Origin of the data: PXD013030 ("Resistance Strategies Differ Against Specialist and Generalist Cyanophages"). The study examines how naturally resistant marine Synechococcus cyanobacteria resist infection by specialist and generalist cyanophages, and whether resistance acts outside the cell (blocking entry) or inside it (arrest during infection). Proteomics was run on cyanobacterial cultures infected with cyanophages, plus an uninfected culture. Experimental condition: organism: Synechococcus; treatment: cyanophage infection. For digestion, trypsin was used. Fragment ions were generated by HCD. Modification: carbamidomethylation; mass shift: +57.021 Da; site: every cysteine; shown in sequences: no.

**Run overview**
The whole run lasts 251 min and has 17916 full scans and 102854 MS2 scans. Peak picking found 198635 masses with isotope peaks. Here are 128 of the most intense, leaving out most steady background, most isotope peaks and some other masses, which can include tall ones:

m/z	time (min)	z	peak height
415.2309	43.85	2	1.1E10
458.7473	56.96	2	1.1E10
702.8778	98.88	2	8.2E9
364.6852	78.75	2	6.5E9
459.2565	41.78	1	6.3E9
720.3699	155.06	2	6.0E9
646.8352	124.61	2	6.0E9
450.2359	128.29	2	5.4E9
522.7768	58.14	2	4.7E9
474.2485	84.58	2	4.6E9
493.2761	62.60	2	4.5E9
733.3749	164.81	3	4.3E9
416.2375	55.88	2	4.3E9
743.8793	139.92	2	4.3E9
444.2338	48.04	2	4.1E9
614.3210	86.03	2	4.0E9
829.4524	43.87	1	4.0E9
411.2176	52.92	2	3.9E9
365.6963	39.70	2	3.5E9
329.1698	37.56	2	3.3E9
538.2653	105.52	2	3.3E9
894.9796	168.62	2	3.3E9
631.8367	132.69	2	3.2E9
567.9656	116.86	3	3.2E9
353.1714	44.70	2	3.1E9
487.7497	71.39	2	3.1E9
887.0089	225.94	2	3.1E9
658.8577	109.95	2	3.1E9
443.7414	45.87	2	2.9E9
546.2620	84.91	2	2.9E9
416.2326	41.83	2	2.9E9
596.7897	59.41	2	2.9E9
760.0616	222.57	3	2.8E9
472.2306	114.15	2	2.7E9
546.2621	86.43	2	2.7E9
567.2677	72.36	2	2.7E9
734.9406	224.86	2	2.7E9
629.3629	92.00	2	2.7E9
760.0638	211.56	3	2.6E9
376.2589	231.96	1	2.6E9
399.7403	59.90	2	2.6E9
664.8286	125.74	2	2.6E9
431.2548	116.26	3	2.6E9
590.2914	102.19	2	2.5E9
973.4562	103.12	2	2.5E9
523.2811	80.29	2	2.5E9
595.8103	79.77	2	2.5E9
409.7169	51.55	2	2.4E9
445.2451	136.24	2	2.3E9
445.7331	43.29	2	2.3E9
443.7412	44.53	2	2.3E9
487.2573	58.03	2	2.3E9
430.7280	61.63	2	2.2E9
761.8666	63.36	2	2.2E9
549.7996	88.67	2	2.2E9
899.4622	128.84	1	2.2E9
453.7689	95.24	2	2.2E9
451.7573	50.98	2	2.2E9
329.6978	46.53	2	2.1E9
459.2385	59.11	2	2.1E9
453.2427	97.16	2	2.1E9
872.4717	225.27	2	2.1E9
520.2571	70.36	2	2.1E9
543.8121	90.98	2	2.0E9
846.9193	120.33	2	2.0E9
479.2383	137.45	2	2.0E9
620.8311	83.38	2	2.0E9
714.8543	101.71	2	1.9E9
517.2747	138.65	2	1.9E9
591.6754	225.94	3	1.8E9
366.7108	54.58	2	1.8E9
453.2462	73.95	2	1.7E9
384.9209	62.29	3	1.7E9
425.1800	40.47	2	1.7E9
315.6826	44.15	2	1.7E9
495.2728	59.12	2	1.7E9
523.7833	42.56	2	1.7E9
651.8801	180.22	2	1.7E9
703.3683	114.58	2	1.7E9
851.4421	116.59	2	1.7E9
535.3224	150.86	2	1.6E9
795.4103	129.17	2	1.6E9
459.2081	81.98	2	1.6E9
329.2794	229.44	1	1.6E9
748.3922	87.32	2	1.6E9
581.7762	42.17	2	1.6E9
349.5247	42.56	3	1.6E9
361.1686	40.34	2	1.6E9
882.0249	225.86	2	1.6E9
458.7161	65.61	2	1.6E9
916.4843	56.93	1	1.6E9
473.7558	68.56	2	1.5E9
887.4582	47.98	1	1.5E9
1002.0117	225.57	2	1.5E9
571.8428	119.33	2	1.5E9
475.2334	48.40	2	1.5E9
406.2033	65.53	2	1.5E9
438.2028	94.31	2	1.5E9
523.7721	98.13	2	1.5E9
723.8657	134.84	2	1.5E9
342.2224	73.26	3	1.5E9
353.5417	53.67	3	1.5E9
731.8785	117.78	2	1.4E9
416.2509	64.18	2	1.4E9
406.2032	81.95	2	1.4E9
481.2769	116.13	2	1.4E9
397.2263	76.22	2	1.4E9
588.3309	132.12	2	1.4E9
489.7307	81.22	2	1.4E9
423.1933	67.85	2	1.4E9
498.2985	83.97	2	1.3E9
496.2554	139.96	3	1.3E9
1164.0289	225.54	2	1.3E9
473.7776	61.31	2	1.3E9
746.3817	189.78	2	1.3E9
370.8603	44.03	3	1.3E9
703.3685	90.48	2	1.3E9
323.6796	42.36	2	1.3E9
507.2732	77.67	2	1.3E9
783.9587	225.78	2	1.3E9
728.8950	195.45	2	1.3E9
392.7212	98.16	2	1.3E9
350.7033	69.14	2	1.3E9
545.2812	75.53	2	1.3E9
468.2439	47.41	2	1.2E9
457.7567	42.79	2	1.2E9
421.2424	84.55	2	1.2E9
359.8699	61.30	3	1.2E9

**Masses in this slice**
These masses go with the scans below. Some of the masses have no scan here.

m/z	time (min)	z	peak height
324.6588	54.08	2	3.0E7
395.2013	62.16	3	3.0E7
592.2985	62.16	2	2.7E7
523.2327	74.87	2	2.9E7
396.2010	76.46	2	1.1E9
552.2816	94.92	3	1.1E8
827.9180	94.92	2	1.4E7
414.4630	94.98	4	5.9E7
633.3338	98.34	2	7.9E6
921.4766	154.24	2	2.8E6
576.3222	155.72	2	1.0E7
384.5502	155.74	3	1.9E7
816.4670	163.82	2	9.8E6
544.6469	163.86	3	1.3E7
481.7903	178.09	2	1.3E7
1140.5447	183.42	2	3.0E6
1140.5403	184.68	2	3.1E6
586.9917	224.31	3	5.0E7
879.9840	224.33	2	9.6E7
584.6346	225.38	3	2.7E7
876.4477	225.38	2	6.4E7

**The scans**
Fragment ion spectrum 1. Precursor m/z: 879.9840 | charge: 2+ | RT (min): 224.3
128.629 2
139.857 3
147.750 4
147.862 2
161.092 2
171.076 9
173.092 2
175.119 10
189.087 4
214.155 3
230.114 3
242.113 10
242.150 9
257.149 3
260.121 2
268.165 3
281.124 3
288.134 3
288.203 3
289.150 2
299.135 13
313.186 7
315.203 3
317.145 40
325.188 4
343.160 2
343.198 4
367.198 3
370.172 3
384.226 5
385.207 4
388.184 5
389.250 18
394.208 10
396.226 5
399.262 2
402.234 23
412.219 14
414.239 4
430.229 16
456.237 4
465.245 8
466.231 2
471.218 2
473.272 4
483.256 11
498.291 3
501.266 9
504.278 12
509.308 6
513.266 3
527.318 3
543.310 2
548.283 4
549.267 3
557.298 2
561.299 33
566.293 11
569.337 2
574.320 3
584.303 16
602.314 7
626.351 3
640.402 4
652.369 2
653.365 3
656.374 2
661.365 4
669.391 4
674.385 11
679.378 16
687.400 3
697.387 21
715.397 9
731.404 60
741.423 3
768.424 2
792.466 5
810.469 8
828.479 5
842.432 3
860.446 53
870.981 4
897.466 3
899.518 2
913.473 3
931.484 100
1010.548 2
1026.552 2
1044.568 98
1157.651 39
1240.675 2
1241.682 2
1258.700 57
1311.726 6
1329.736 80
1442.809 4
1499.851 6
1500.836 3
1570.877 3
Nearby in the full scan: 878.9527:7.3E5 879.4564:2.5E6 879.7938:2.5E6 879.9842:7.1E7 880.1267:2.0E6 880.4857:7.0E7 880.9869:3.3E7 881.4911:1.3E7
Assignment: STAGIATLLAEGLGDTIR
Conf.: favoured, 65%
Runners-up: STAGIATLLAEGLGDTLR (outside chance, 35%)
Peaks accounted for, taking the likeliest candidate:
ion	m/z
y1	175.119
y2	288.203
y3	389.250
y4	504.278
y5	561.299
y6	674.385
y7	731.404
y8	860.446
y9	931.484
y10	1044.568
y11	1157.651
y12	1258.700
y13	1329.736
y14	1442.809
y15	1499.851
y16	1570.877
b2	189.087
b3	260.121
b4	317.145
b5	430.229
b6	501.266
b7	602.314
b8	715.397
b9	828.479
b10	899.518
y6-H2O	656.374
y8-H2O	842.432
y9-H2O	913.473
y10-H2O	1026.552
y12-NH3	1241.682
y13-H2O	1311.726
y15-H2O^2	741.423
b2-H2O	171.076
b3-H2O	242.113
b4-H2O	299.135
b5-H2O	412.219
b6-H2O	483.256
b7-H2O	584.303
b8-H2O	697.387
b9-H2O	810.469
b11-H2O	1010.548
a2	161.092
a4	289.150
a5	402.234
a6	473.272
a7	574.320
a8	687.400
p-H2O^2	870.981
internal TA	173.092
internal TAG	230.114
internal AGI	242.150
internal AGIA	313.186
internal GLGD	343.160
internal TAGI	343.198
internal IATL	399.262

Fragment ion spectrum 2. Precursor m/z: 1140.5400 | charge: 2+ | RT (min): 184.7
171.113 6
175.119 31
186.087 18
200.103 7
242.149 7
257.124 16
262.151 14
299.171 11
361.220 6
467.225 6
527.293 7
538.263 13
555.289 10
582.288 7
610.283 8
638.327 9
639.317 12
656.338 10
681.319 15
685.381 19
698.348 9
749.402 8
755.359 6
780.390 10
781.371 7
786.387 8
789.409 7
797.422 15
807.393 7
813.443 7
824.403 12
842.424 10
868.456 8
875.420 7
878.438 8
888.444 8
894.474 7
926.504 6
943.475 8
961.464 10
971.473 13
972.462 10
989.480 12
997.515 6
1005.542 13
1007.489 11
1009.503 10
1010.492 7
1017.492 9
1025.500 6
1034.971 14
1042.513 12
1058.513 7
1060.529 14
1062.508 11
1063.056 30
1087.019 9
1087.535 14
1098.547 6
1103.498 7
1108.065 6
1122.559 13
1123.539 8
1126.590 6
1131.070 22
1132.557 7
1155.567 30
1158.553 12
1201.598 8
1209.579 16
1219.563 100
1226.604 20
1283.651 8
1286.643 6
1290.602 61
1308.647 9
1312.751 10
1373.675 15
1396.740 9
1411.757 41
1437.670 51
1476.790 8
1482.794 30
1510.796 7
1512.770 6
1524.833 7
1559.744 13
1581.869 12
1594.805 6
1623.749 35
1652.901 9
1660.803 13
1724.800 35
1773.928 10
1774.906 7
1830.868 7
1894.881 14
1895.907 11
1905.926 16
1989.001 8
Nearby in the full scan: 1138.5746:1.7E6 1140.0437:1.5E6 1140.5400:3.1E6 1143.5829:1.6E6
Assignment: GQAQGLTWFAPDEEQM[+15.9949]LVSR isolated at M+1
Conf.: secure, 99%
Runners-up: nothing close
Peaks accounted for:
ion	m/z
y1	175.119
y2	262.151
y3	361.220
y6	749.402
y7	878.438
y8	1007.489
y10	1219.563
y10^2	610.283
y11	1290.602
y12	1437.670
y13	1623.749
y14	1724.800
y16	1894.881
b2	186.087
b3	257.124
b6	555.289
b7	656.338
b8	842.424
b9	989.480
b10	1060.529
y9-CH4SO	1058.513
y10-CH4SO	1155.567
y11-CH4SO	1226.604
y12-CH4SO	1373.675
y13-CH4SO	1559.744
y14-CH4SO	1660.803
b6-NH3	538.263
b7-H2O	638.327
b7-NH3	639.317
b8-H2O	824.403
b9-H2O	971.473
b9-NH3	972.462
b10-H2O	1042.513
a6	527.293
internal GL	171.113
internal QA	200.103
internal QGL	299.171

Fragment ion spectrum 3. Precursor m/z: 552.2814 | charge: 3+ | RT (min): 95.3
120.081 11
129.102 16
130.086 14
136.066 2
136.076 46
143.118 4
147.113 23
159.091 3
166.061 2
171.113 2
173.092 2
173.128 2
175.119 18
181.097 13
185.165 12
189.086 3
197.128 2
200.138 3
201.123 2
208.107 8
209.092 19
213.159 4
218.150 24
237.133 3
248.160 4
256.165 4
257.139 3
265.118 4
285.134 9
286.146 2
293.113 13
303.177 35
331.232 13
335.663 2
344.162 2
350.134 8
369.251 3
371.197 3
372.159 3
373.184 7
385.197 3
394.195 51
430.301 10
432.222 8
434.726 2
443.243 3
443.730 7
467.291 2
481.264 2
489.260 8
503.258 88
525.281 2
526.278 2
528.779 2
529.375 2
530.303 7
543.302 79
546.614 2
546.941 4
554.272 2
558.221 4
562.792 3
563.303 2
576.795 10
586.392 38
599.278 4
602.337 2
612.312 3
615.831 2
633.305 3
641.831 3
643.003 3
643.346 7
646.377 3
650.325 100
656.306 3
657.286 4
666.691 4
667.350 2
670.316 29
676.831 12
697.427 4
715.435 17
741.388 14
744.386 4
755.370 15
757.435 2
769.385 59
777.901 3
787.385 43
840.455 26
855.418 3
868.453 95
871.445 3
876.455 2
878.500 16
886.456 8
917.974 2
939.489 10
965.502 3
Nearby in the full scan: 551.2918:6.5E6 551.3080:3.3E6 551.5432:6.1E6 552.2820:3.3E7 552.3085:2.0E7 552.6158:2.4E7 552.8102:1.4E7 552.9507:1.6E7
Assignment: TERPDAVVHFAEQR
Conf.: secure, 99%
Runners-up: nothing close
Peaks accounted for:
ion	m/z
y1	175.119
y2	303.177
y3	432.222
y4	503.258
y5	650.325
y6	787.385
y6^2	394.195
y7	886.456
y7^2	443.730
y9^2	528.779
b5	599.278
b6	670.316
b6^2	335.663
b7	769.385
b7^2	385.197
b8	868.453
b8^2	434.726
b10^2	576.795
b11^2	612.312
b12^2	676.831
y5-NH3	633.305
a7	741.388
a8	840.455
internal AV-CO	143.118
internal AV	171.113
internal VH	237.133
internal HF-CO	257.139
internal HF	285.134
immonium F	120.081

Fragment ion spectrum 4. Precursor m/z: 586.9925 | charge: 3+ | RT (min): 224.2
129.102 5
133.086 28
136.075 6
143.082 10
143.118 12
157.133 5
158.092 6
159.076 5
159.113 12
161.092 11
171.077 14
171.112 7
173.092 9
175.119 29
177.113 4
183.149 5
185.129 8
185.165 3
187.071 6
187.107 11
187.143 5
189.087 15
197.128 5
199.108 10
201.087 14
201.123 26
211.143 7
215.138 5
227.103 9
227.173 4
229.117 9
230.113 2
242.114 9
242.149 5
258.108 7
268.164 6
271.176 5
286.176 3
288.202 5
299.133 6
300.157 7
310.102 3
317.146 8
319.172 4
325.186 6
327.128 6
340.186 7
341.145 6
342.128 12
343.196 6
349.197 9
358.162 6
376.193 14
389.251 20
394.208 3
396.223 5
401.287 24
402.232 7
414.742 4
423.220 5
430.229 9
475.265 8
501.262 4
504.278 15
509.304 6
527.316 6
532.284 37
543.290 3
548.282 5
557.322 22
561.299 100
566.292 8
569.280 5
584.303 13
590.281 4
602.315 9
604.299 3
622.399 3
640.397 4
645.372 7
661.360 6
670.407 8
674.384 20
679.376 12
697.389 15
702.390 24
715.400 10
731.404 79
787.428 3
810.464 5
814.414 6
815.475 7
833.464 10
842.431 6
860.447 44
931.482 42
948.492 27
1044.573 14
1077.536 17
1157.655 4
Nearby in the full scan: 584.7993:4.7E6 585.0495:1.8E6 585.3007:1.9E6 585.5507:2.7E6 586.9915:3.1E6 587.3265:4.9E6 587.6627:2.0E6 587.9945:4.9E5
Assignment: STAGIATLLAEGLGDTIR
Conf.: favoured, 65%
Runners-up: STAGIATLLAEGLGDTLR (outside chance, 35%)
Peaks accounted for, taking the likeliest candidate:
ion	m/z
y1	175.119
y2	288.202
y3	389.251
y4	504.278
y5	561.299
y6	674.384
y7	731.404
y8	860.447
y9	931.482
y10	1044.573
y11	1157.655
b2	189.087
b4	317.146
b5	430.229
b6	501.262
b7	602.315
b8	715.400
y1-NH3	158.092
y2-NH3	271.176
y5-H2O	543.290
y8-H2O	842.431
b2-H2O	171.077
b3-H2O	242.114
b4-H2O	299.133
b7-H2O	584.303
b8-H2O	697.389
a2	161.092
a5	402.232
internal GI-CO	143.118
internal IA-CO	157.133
internal EG-CO	159.076
internal GI	171.112
internal TA	173.092
internal IA	185.129
internal EG	187.071
internal TL-CO	187.143
internal TL-H2O	197.128
internal AE	201.087
internal TL	215.138
internal LL	227.173
internal TAG	230.113
internal AGI	242.149
internal AEG	258.108
internal IAT-H2O	268.164
internal IAT	286.176
internal EGL	300.157
internal TAGI	343.196

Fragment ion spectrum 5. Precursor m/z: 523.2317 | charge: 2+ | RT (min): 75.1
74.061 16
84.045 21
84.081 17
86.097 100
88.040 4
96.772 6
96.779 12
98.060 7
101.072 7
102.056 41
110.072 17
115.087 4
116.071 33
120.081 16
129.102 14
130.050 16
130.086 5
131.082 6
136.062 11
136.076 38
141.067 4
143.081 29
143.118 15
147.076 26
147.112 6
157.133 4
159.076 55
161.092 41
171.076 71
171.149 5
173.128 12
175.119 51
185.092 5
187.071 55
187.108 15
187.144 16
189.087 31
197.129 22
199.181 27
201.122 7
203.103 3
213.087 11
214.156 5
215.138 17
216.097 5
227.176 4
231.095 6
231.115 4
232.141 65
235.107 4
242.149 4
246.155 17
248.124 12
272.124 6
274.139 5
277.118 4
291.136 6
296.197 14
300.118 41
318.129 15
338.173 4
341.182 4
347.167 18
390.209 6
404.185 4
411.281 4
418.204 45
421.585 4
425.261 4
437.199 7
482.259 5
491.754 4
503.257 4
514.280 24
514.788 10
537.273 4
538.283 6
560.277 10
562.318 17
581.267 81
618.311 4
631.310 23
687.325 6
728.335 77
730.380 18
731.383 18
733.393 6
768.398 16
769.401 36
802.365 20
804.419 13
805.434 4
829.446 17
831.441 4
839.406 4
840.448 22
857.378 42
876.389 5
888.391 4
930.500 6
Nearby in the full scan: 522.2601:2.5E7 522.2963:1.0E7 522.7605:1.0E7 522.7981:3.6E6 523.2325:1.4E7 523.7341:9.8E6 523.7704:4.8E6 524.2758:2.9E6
Assignment: STEFYADGR
Conf.: secure, 99%
Runners-up: nothing close
Peaks accounted for:
ion	m/z
y1	175.119
y2	232.141
y3	347.167
y4	418.204
y5	581.267
y5^2	291.136
y6	728.335
y7	857.378
b2	189.087
b3	318.129
b2-H2O	171.076
b3-H2O	300.118
a2	161.092
immonium T	74.061
immonium E-H2O	84.045
immonium D	88.040
immonium E	102.056
immonium F	120.081
immonium Y	136.076

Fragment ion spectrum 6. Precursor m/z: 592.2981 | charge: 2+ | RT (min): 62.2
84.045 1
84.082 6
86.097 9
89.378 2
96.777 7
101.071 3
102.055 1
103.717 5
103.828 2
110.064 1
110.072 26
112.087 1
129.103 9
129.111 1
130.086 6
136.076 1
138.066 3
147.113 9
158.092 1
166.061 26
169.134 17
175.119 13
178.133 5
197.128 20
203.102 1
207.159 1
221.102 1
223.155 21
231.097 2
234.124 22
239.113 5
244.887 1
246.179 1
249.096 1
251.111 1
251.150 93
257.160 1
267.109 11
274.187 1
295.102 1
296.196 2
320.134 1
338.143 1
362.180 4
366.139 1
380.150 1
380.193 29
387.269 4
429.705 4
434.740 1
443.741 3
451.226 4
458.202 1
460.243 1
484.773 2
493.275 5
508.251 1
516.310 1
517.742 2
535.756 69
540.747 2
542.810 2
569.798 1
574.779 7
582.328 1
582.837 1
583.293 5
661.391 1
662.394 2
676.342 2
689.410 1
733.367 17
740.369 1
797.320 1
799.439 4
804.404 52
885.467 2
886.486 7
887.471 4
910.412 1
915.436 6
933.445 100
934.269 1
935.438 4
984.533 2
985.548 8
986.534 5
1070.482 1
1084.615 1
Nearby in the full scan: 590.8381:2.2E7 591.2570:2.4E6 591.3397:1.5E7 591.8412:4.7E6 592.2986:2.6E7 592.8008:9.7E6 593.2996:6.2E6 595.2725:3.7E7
Assignment: LHEAGCEIVR
Conf.: secure, 99%
Runners-up: nothing close
Peaks accounted for:
ion	m/z
y1	175.119
y2	274.187
y3	387.269
y4	516.310
y5	676.342
y6	733.367
y7	804.404
y8	933.445
y9^2	535.756
b2	251.150
b3	380.193
b4	451.226
b5	508.251
b7	797.320
b8	910.412
y1-NH3	158.092
y2-NH3	257.160
y8-H2O	915.436
b3-H2O	362.180
a2	223.155
p-H2O^2	583.293
internal HE-CO	239.113
internal HE-H2O	249.096
internal HE	267.109
internal HEA-H2O	320.134
internal HEA	338.143
immonium E-H2O	84.045
immonium L/I	86.097
immonium E	102.055
immonium H	110.072
immonium R-NH3	112.087

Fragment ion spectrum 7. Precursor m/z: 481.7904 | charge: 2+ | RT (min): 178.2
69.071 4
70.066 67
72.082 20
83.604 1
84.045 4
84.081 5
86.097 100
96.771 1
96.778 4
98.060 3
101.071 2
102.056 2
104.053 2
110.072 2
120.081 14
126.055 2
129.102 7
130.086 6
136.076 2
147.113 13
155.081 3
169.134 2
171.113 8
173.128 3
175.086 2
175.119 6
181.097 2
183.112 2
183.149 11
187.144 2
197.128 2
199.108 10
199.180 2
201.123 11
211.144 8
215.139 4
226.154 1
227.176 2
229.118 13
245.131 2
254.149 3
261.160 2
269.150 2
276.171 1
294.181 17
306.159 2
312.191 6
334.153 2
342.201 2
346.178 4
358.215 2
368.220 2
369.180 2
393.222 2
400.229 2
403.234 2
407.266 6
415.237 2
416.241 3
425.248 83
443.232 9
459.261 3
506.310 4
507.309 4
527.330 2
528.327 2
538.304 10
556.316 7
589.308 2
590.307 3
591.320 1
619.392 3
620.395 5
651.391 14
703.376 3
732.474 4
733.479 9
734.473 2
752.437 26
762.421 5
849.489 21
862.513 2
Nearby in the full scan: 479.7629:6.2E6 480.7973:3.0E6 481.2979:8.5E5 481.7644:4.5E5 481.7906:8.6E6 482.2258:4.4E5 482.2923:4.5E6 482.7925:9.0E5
Assignment: IPTLMIFK
Conf.: uncertain, 50%
Runners-up: IPTLMLFK (uncertain, 50%)
Peaks accounted for, taking the likeliest candidate:
ion	m/z
y1	147.113
y2	294.181
y3	407.266
y4	538.304
y5	651.391
y6	752.437
y7	849.489
y7^2	425.248
b2	211.144
b3	312.191
b5	556.316
y1-H2O	129.102
y1-NH3	130.086
y2-H2O	276.171
y7-H2O^2	416.241
a2	183.149
internal PT-CO	171.113
internal PT-H2O	181.097
internal TL-CO	187.144
internal TL-H2O	197.128
internal PT	199.108
internal TL	215.139
internal LM	245.131
internal IF	261.160
internal TLM	346.178
internal LMI	358.215
internal PTLM	443.232
internal TLMI	459.261
immonium P	70.066
immonium K-NH3	84.081
immonium L/I	86.097
immonium M	104.053
immonium F	120.081

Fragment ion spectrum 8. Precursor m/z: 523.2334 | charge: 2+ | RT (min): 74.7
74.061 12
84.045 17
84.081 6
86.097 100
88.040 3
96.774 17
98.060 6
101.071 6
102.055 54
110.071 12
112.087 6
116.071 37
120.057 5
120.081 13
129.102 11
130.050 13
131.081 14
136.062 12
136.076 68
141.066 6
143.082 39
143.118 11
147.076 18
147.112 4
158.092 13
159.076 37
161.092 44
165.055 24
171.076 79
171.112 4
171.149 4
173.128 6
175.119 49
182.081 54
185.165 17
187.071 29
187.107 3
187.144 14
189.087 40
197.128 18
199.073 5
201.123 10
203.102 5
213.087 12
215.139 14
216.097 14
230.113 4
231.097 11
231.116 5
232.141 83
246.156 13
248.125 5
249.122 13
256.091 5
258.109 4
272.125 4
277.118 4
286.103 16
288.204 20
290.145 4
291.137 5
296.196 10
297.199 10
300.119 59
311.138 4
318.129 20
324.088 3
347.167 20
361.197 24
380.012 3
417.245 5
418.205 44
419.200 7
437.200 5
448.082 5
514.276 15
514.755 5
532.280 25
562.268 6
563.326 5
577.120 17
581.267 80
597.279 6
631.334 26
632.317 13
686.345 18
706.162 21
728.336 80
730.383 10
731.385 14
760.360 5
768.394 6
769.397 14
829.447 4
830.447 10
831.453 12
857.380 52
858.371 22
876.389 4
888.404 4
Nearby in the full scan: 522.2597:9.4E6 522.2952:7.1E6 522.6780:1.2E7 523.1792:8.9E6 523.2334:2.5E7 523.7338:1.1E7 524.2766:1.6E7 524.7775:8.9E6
Same precursor as scan 5 and at about the same time. Shared peaks include that scan's y1, y2, y3, y4, y5, y5^2, y6 and y7.
Assignment: STEFYADGR
Conf.: secure, 99%
Runners-up: nothing close
Peaks accounted for:
ion	m/z
y1	175.119
y2	232.141
y3	347.167
y4	418.205
y5	581.267
y5^2	291.137
y6	728.336
y7	857.380
b2	189.087
b3	318.129
y1-NH3	158.092
b2-H2O	171.076
b3-H2O	300.119
a2	161.092
immonium T	74.061
immonium E-H2O	84.045
immonium D	88.040
immonium E	102.055
immonium R-NH3	112.087
immonium F	120.081
immonium Y	136.076

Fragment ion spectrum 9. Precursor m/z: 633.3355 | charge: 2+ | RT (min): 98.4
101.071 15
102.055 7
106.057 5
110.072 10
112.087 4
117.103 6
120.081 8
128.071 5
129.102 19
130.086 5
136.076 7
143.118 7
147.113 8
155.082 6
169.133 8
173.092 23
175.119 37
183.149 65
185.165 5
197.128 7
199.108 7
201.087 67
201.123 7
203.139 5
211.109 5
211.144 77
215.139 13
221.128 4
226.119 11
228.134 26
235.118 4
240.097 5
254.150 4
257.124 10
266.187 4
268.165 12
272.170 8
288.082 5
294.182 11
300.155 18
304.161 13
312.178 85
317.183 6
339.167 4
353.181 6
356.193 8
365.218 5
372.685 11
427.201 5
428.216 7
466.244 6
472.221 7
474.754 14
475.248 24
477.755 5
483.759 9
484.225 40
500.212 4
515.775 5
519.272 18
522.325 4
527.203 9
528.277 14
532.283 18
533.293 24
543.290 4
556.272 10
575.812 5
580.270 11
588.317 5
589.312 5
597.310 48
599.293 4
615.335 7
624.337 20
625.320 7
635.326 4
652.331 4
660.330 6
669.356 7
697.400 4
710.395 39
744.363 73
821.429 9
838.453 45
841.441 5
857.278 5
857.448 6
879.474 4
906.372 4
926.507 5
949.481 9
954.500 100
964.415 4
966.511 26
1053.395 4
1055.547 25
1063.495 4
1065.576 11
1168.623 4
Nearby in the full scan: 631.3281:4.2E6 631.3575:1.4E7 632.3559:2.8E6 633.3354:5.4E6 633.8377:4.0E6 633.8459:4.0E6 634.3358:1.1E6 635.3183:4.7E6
Assignment: AEVQQLLGDHR
Conf.: secure, 99%
Runners-up: nothing close
Peaks accounted for:
ion	m/z
y1	175.119
y2	312.178
y3	427.201
y4	484.225
y5	597.310
y6	710.395
y7	838.453
y8	966.511
y8^2	483.759
y9	1065.576
y9^2	533.293
b2	201.087
b3	300.155
b4	428.216
b5	556.272
b6	669.356
y7-NH3	821.429
y8-NH3	949.481
y8-H2O^2	474.754
y8-NH3^2	475.248
b6-NH3	652.331
a2	173.092
a5	528.277
internal VQ	228.134
internal QQ	257.124
internal VQQ	356.193
immonium Q	101.071
immonium E	102.055
immonium H	110.072
immonium R-NH3	112.087

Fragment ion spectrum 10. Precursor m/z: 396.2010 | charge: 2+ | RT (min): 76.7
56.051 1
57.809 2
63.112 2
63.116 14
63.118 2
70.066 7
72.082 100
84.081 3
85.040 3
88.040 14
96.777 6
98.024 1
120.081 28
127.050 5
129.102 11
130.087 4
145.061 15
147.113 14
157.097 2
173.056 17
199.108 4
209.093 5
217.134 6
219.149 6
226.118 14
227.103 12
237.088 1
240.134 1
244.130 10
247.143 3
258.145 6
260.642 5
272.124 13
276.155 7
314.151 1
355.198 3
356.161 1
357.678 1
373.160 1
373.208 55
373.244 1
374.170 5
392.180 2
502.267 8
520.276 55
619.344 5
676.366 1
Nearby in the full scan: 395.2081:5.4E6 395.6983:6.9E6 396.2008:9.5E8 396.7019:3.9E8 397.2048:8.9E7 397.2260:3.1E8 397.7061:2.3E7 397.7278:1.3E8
Assignment: DGVFPEK
Conf.: secure, 99%
Runners-up: nothing close
Peaks accounted for:
ion	m/z
y1	147.113
y2	276.155
y3	373.208
y4	520.276
y4^2	260.642
y5	619.344
y6	676.366
b2	173.056
b3	272.124
y1-H2O	129.102
y1-NH3	130.087
y2-H2O	258.145
y3-H2O	355.198
y4-H2O	502.267
a1	88.040
a2	145.061
a3	244.130
internal GV	157.097
internal PE-CO	199.108
internal PE-H2O	209.093
internal VF-CO	219.149
internal PE	227.103
internal VF	247.143
internal FPE-H2O	356.161
internal FPE	374.170
immonium P	70.066
immonium V	72.082
immonium K-NH3	84.081
immonium F	120.081

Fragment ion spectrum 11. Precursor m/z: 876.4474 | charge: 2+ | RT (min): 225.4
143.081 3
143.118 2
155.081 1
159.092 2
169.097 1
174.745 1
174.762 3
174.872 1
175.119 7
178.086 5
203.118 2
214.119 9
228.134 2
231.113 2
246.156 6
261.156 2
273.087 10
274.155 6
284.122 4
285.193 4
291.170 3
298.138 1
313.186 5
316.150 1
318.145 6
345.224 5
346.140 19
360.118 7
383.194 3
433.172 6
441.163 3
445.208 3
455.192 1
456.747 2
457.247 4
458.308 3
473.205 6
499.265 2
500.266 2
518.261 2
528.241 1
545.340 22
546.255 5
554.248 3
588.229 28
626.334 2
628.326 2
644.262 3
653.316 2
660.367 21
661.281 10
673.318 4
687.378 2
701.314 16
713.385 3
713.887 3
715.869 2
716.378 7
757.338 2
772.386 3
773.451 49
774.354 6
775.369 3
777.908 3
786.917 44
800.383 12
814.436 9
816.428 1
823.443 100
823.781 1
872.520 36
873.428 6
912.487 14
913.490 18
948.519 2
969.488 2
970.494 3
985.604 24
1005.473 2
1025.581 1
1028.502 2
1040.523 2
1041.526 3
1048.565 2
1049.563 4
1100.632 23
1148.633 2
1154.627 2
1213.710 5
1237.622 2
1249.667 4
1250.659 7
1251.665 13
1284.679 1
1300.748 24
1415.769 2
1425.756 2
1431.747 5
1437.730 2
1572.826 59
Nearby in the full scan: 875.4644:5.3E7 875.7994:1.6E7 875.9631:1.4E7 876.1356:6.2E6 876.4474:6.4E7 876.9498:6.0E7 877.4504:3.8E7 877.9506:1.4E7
Assignment: [+42.0106]-MYDSLDLVIDSIVAR
Conf.: secure, 99%
Runners-up: nothing close
Peaks accounted for:
ion	m/z
y1	175.119
y2	246.156
y3	345.224
y4	458.308
y5	545.340
y6	660.367
y7	773.451
y8	872.520
y9	985.604
y10	1100.632
y11	1213.710
y12	1300.748
y13	1415.769
internal DSL-H2O	298.138
internal DSL	316.150

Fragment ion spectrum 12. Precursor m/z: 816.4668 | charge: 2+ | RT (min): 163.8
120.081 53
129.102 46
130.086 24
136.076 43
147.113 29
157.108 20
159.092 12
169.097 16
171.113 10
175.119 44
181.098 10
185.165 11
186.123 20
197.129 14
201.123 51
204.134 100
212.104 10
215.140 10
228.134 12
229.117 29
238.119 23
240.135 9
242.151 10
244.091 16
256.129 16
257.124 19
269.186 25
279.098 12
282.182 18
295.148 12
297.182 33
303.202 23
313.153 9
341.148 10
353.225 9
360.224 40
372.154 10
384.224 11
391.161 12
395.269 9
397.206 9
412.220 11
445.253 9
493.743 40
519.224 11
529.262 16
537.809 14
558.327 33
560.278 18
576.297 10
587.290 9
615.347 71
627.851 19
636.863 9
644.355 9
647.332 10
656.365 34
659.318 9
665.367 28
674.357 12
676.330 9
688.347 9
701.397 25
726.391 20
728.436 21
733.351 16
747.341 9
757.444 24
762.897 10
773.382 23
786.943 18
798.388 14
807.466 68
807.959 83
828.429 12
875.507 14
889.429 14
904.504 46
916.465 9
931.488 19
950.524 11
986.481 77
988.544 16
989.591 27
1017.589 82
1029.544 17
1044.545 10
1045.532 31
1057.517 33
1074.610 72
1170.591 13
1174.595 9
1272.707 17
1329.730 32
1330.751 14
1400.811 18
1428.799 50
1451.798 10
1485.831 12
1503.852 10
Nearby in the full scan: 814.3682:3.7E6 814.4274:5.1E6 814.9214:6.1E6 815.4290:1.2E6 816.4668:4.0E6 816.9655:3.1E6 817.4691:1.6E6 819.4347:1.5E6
Assignment: RPVGSFLFLGPTGVGK
Conf.: secure, 99%
Runners-up: nothing close
Peaks accounted for:
ion	m/z
y1	147.113
y2	204.134
y3	303.202
y4	360.224
y6	558.327
y7	615.347
y8	728.436
y9	875.507
b3	353.225
b6	644.355
b7	757.444
b8	904.504
b9	1017.589
b10	1074.610
b10^2	537.809
b12	1272.707
b12^2	636.863
b13	1329.730
b13^2	665.367
b14	1428.799
b15	1485.831
y1-H2O	129.102
y1-NH3	130.086
y2-H2O	186.123
b12-H2O^2	627.851
b13-H2O^2	656.365
a9	989.591
a14	1400.811
p-H2O^2	807.466
p-NH3^2	807.959
internal LG	171.113
internal PV	197.129
internal GPT-H2O	238.119
internal GPT	256.129
internal GPTG	313.153
internal PTGVG	412.220
immonium F	120.081

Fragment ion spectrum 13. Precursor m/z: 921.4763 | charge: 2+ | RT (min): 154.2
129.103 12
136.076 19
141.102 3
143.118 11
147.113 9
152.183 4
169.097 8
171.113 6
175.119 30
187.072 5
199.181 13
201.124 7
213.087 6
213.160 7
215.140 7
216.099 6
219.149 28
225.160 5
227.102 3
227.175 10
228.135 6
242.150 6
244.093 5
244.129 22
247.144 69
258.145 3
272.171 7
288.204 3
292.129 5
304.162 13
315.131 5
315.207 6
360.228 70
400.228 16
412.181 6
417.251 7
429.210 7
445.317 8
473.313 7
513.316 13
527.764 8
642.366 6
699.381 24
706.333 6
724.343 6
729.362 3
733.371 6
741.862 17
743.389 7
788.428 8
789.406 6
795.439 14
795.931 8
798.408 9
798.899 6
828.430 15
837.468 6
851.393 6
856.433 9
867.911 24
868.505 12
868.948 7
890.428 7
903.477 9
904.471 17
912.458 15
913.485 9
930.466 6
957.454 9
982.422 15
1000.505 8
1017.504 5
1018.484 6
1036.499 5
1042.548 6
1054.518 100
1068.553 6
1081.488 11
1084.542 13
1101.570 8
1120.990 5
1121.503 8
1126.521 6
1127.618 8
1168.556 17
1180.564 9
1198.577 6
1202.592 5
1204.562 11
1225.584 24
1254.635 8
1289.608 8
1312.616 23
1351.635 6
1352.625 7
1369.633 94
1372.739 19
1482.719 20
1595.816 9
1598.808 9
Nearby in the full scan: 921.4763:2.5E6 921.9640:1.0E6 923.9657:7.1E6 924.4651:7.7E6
Assignment: FVLIGSGNPEEGELRPQ
Conf.: secure, 99%
Runners-up: nothing close
Peaks accounted for:
ion	m/z
y2	244.129
y3	400.228
y4	513.316
y5	642.366
y6	699.381
y7	828.430
y8	957.454
y9	1054.518
y9^2	527.764
y10	1168.556
y11	1225.584
y12	1312.616
y13	1369.633
y14	1482.719
y14^2	741.862
y15	1595.816
y15^2	798.408
b2	247.144
b3	360.228
b4	473.313
b8	788.428
b15	1598.808
y2-NH3	227.102
y9-H2O	1036.499
y13-H2O	1351.635
y13-NH3	1352.625
y15-H2O^2	789.406
b11-NH3	1126.521
a2	219.149
a4	445.317
p-H2O^2	912.458
internal IG-CO	143.118
internal IG	171.113
internal EG	187.072
internal LI-CO	199.181
internal VL	213.160
internal LI	227.175
internal IGS	258.145

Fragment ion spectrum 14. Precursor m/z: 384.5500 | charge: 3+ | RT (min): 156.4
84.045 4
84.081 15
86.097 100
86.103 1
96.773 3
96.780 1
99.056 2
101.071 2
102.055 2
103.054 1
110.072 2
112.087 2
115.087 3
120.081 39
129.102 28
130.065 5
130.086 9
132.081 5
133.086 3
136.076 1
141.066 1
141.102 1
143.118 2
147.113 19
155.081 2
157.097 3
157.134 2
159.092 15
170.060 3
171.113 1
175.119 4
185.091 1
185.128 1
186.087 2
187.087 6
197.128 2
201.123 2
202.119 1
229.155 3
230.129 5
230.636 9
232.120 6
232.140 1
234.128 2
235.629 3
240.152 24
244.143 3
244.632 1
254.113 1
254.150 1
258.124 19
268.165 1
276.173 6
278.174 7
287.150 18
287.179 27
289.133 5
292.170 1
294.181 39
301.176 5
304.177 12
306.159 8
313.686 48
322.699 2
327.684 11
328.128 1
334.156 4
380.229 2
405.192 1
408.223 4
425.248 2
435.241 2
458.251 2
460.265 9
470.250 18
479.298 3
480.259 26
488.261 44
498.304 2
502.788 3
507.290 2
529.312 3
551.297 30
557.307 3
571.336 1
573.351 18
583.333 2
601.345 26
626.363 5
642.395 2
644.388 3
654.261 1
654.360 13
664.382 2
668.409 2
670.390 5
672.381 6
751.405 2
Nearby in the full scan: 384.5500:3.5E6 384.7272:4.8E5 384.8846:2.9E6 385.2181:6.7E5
Assignment: FRPSLAWFK
Conf.: secure, 99%
Runners-up: nothing close
Peaks accounted for:
ion	m/z
y1	147.113
y2	294.181
y3	480.259
y4	551.297
y5	664.382
y8^2	502.788
b2	304.177
b4	488.261
b4^2	244.632
b5	601.345
b5^2	301.176
b6	672.381
y1-H2O	129.102
y1-NH3	130.086
y2-H2O	276.173
y3-NH3^2	232.120
b2-NH3	287.150
b4-H2O	470.250
b4-H2O^2	235.629
b5-H2O	583.333
b5-H2O^2	292.170
a4	460.265
a5	573.351
a6	644.388
internal PS-CO	157.097
internal LA-CO	157.134
internal PS	185.091
internal LA	185.128
internal SL	201.123
internal AW-CO	230.129
internal AW	258.124
internal WF-CO	306.159
internal WF	334.156
internal AWF	405.192
immonium K-NH3	84.081
immonium L/I	86.097
immonium R-NH3	112.087
immonium F	120.081
immonium W	159.092

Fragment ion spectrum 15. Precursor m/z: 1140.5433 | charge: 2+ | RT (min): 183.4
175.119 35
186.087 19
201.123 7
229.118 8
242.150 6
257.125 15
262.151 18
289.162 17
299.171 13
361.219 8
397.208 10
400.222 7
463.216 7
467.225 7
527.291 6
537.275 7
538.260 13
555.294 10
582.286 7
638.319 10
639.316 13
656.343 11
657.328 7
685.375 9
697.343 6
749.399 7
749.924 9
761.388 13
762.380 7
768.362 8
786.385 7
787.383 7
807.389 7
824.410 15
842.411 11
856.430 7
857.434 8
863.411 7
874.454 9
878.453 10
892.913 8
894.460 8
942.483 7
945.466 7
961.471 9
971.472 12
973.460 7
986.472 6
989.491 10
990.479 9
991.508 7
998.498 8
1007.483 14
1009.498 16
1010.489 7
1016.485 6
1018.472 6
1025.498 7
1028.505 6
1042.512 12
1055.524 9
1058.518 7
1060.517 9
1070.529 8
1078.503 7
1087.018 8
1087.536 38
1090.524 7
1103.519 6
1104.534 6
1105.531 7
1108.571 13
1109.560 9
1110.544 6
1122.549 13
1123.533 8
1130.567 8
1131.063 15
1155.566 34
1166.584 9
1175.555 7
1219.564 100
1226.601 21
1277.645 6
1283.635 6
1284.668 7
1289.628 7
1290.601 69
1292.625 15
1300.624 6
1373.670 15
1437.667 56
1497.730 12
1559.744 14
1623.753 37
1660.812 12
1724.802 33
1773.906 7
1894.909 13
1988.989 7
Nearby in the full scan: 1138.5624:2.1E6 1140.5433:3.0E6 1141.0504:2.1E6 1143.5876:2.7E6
Assignment: GQAQGLTWFAPDEEQM[+15.9949]LVSR isolated at M+1
Conf.: secure, 99%
Runners-up: nothing close
Peaks accounted for:
ion	m/z
y1	175.119
y2	262.151
y3	361.219
y6	749.399
y7	878.453
y8	1007.483
y10	1219.564
y11	1290.601
y12	1437.667
y13	1623.753
y14	1724.802
y16	1894.909
b2	186.087
b3	257.125
b6	555.294
b7	656.343
b8	842.411
b9	989.491
b10	1060.517
y9-CH4SO	1058.518
y10-CH4SO	1155.566
y11-CH4SO	1226.601
y12-CH4SO	1373.670
y13-CH4SO	1559.744
b6-H2O	537.275
b6-NH3	538.260
b7-H2O	638.319
b7-NH3	639.316
b8-H2O	824.410
b9-H2O	971.472
b10-H2O	1042.512
a6	527.291
internal QGL	299.171
internal QGLT	400.222

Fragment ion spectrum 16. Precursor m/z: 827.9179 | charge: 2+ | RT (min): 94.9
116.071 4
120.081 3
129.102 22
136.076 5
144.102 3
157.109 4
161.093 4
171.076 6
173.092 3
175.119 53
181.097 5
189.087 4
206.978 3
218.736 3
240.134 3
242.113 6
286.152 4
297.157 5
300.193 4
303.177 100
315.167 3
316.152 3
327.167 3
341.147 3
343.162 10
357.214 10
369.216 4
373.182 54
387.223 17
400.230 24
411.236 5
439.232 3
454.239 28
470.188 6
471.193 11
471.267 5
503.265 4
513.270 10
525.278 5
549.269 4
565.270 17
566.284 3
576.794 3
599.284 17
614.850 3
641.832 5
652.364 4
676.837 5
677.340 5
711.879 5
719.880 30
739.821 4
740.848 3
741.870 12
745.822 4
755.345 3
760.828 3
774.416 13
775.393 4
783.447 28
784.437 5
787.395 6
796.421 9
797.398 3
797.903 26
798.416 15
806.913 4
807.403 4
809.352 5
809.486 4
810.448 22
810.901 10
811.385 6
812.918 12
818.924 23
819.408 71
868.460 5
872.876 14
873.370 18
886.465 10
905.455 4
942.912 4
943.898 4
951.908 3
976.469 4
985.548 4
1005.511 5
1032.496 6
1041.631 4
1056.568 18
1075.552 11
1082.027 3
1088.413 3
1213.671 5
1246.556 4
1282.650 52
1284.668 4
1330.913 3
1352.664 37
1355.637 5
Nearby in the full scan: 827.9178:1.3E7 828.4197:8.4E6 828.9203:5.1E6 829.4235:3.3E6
The same neutral mass as scan 3, in a different charge state and at about the same time. Recurring here: scan 3's b8, b10^2, b12^2, y1, y2, y4, y6 and y7.
Assignment: TERPDAVVHFAEQR
Conf.: probable, 90%
Runners-up: nothing close
Peaks accounted for:
ion	m/z
y1	175.119
y2	303.177
y4	503.265
y6	787.395
y7	886.465
y9	1056.568
b5	599.284
b8	868.460
b9	1005.511
b10^2	576.794
b12	1352.664
b12^2	676.837
y1-H2O	157.109
y2-NH3	286.152
p-H2O^2	818.924
p-NH3^2	819.408
immonium F	120.081
b12^2 M+1	677.340

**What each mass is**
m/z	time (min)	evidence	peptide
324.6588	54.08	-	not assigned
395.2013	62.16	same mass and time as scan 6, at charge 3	LHEAGCEIVR
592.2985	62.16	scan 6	LHEAGCEIVR
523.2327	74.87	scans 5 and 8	STEFYADGR
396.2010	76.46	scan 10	DGVFPEK
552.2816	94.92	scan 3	TERPDAVVHFAEQR
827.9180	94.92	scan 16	TERPDAVVHFAEQR
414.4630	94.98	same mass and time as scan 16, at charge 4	TERPDAVVHFAEQR
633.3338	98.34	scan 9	AEVQQLLGDHR
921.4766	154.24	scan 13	FVLIGSGNPEEGELRPQ
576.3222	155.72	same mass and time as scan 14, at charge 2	FRPSLAWFK
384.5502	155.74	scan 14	FRPSLAWFK
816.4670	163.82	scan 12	RPVGSFLFLGPTGVGK
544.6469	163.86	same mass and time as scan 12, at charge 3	RPVGSFLFLGPTGVGK
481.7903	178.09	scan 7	IPTLMIFK (I or L uncertain)
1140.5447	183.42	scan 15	GQAQGLTWFAPDEEQM[+15.9949]LVSR isolated at M+1
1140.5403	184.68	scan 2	GQAQGLTWFAPDEEQM[+15.9949]LVSR isolated at M+1
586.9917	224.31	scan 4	STAGIATLLAEGLGDTIR (I or L uncertain)
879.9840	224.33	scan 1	STAGIATLLAEGLGDTIR (I or L uncertain)
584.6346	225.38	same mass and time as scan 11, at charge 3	[+42.0106]-MYDSLDLVIDSIVAR
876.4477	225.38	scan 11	[+42.0106]-MYDSLDLVIDSIVAR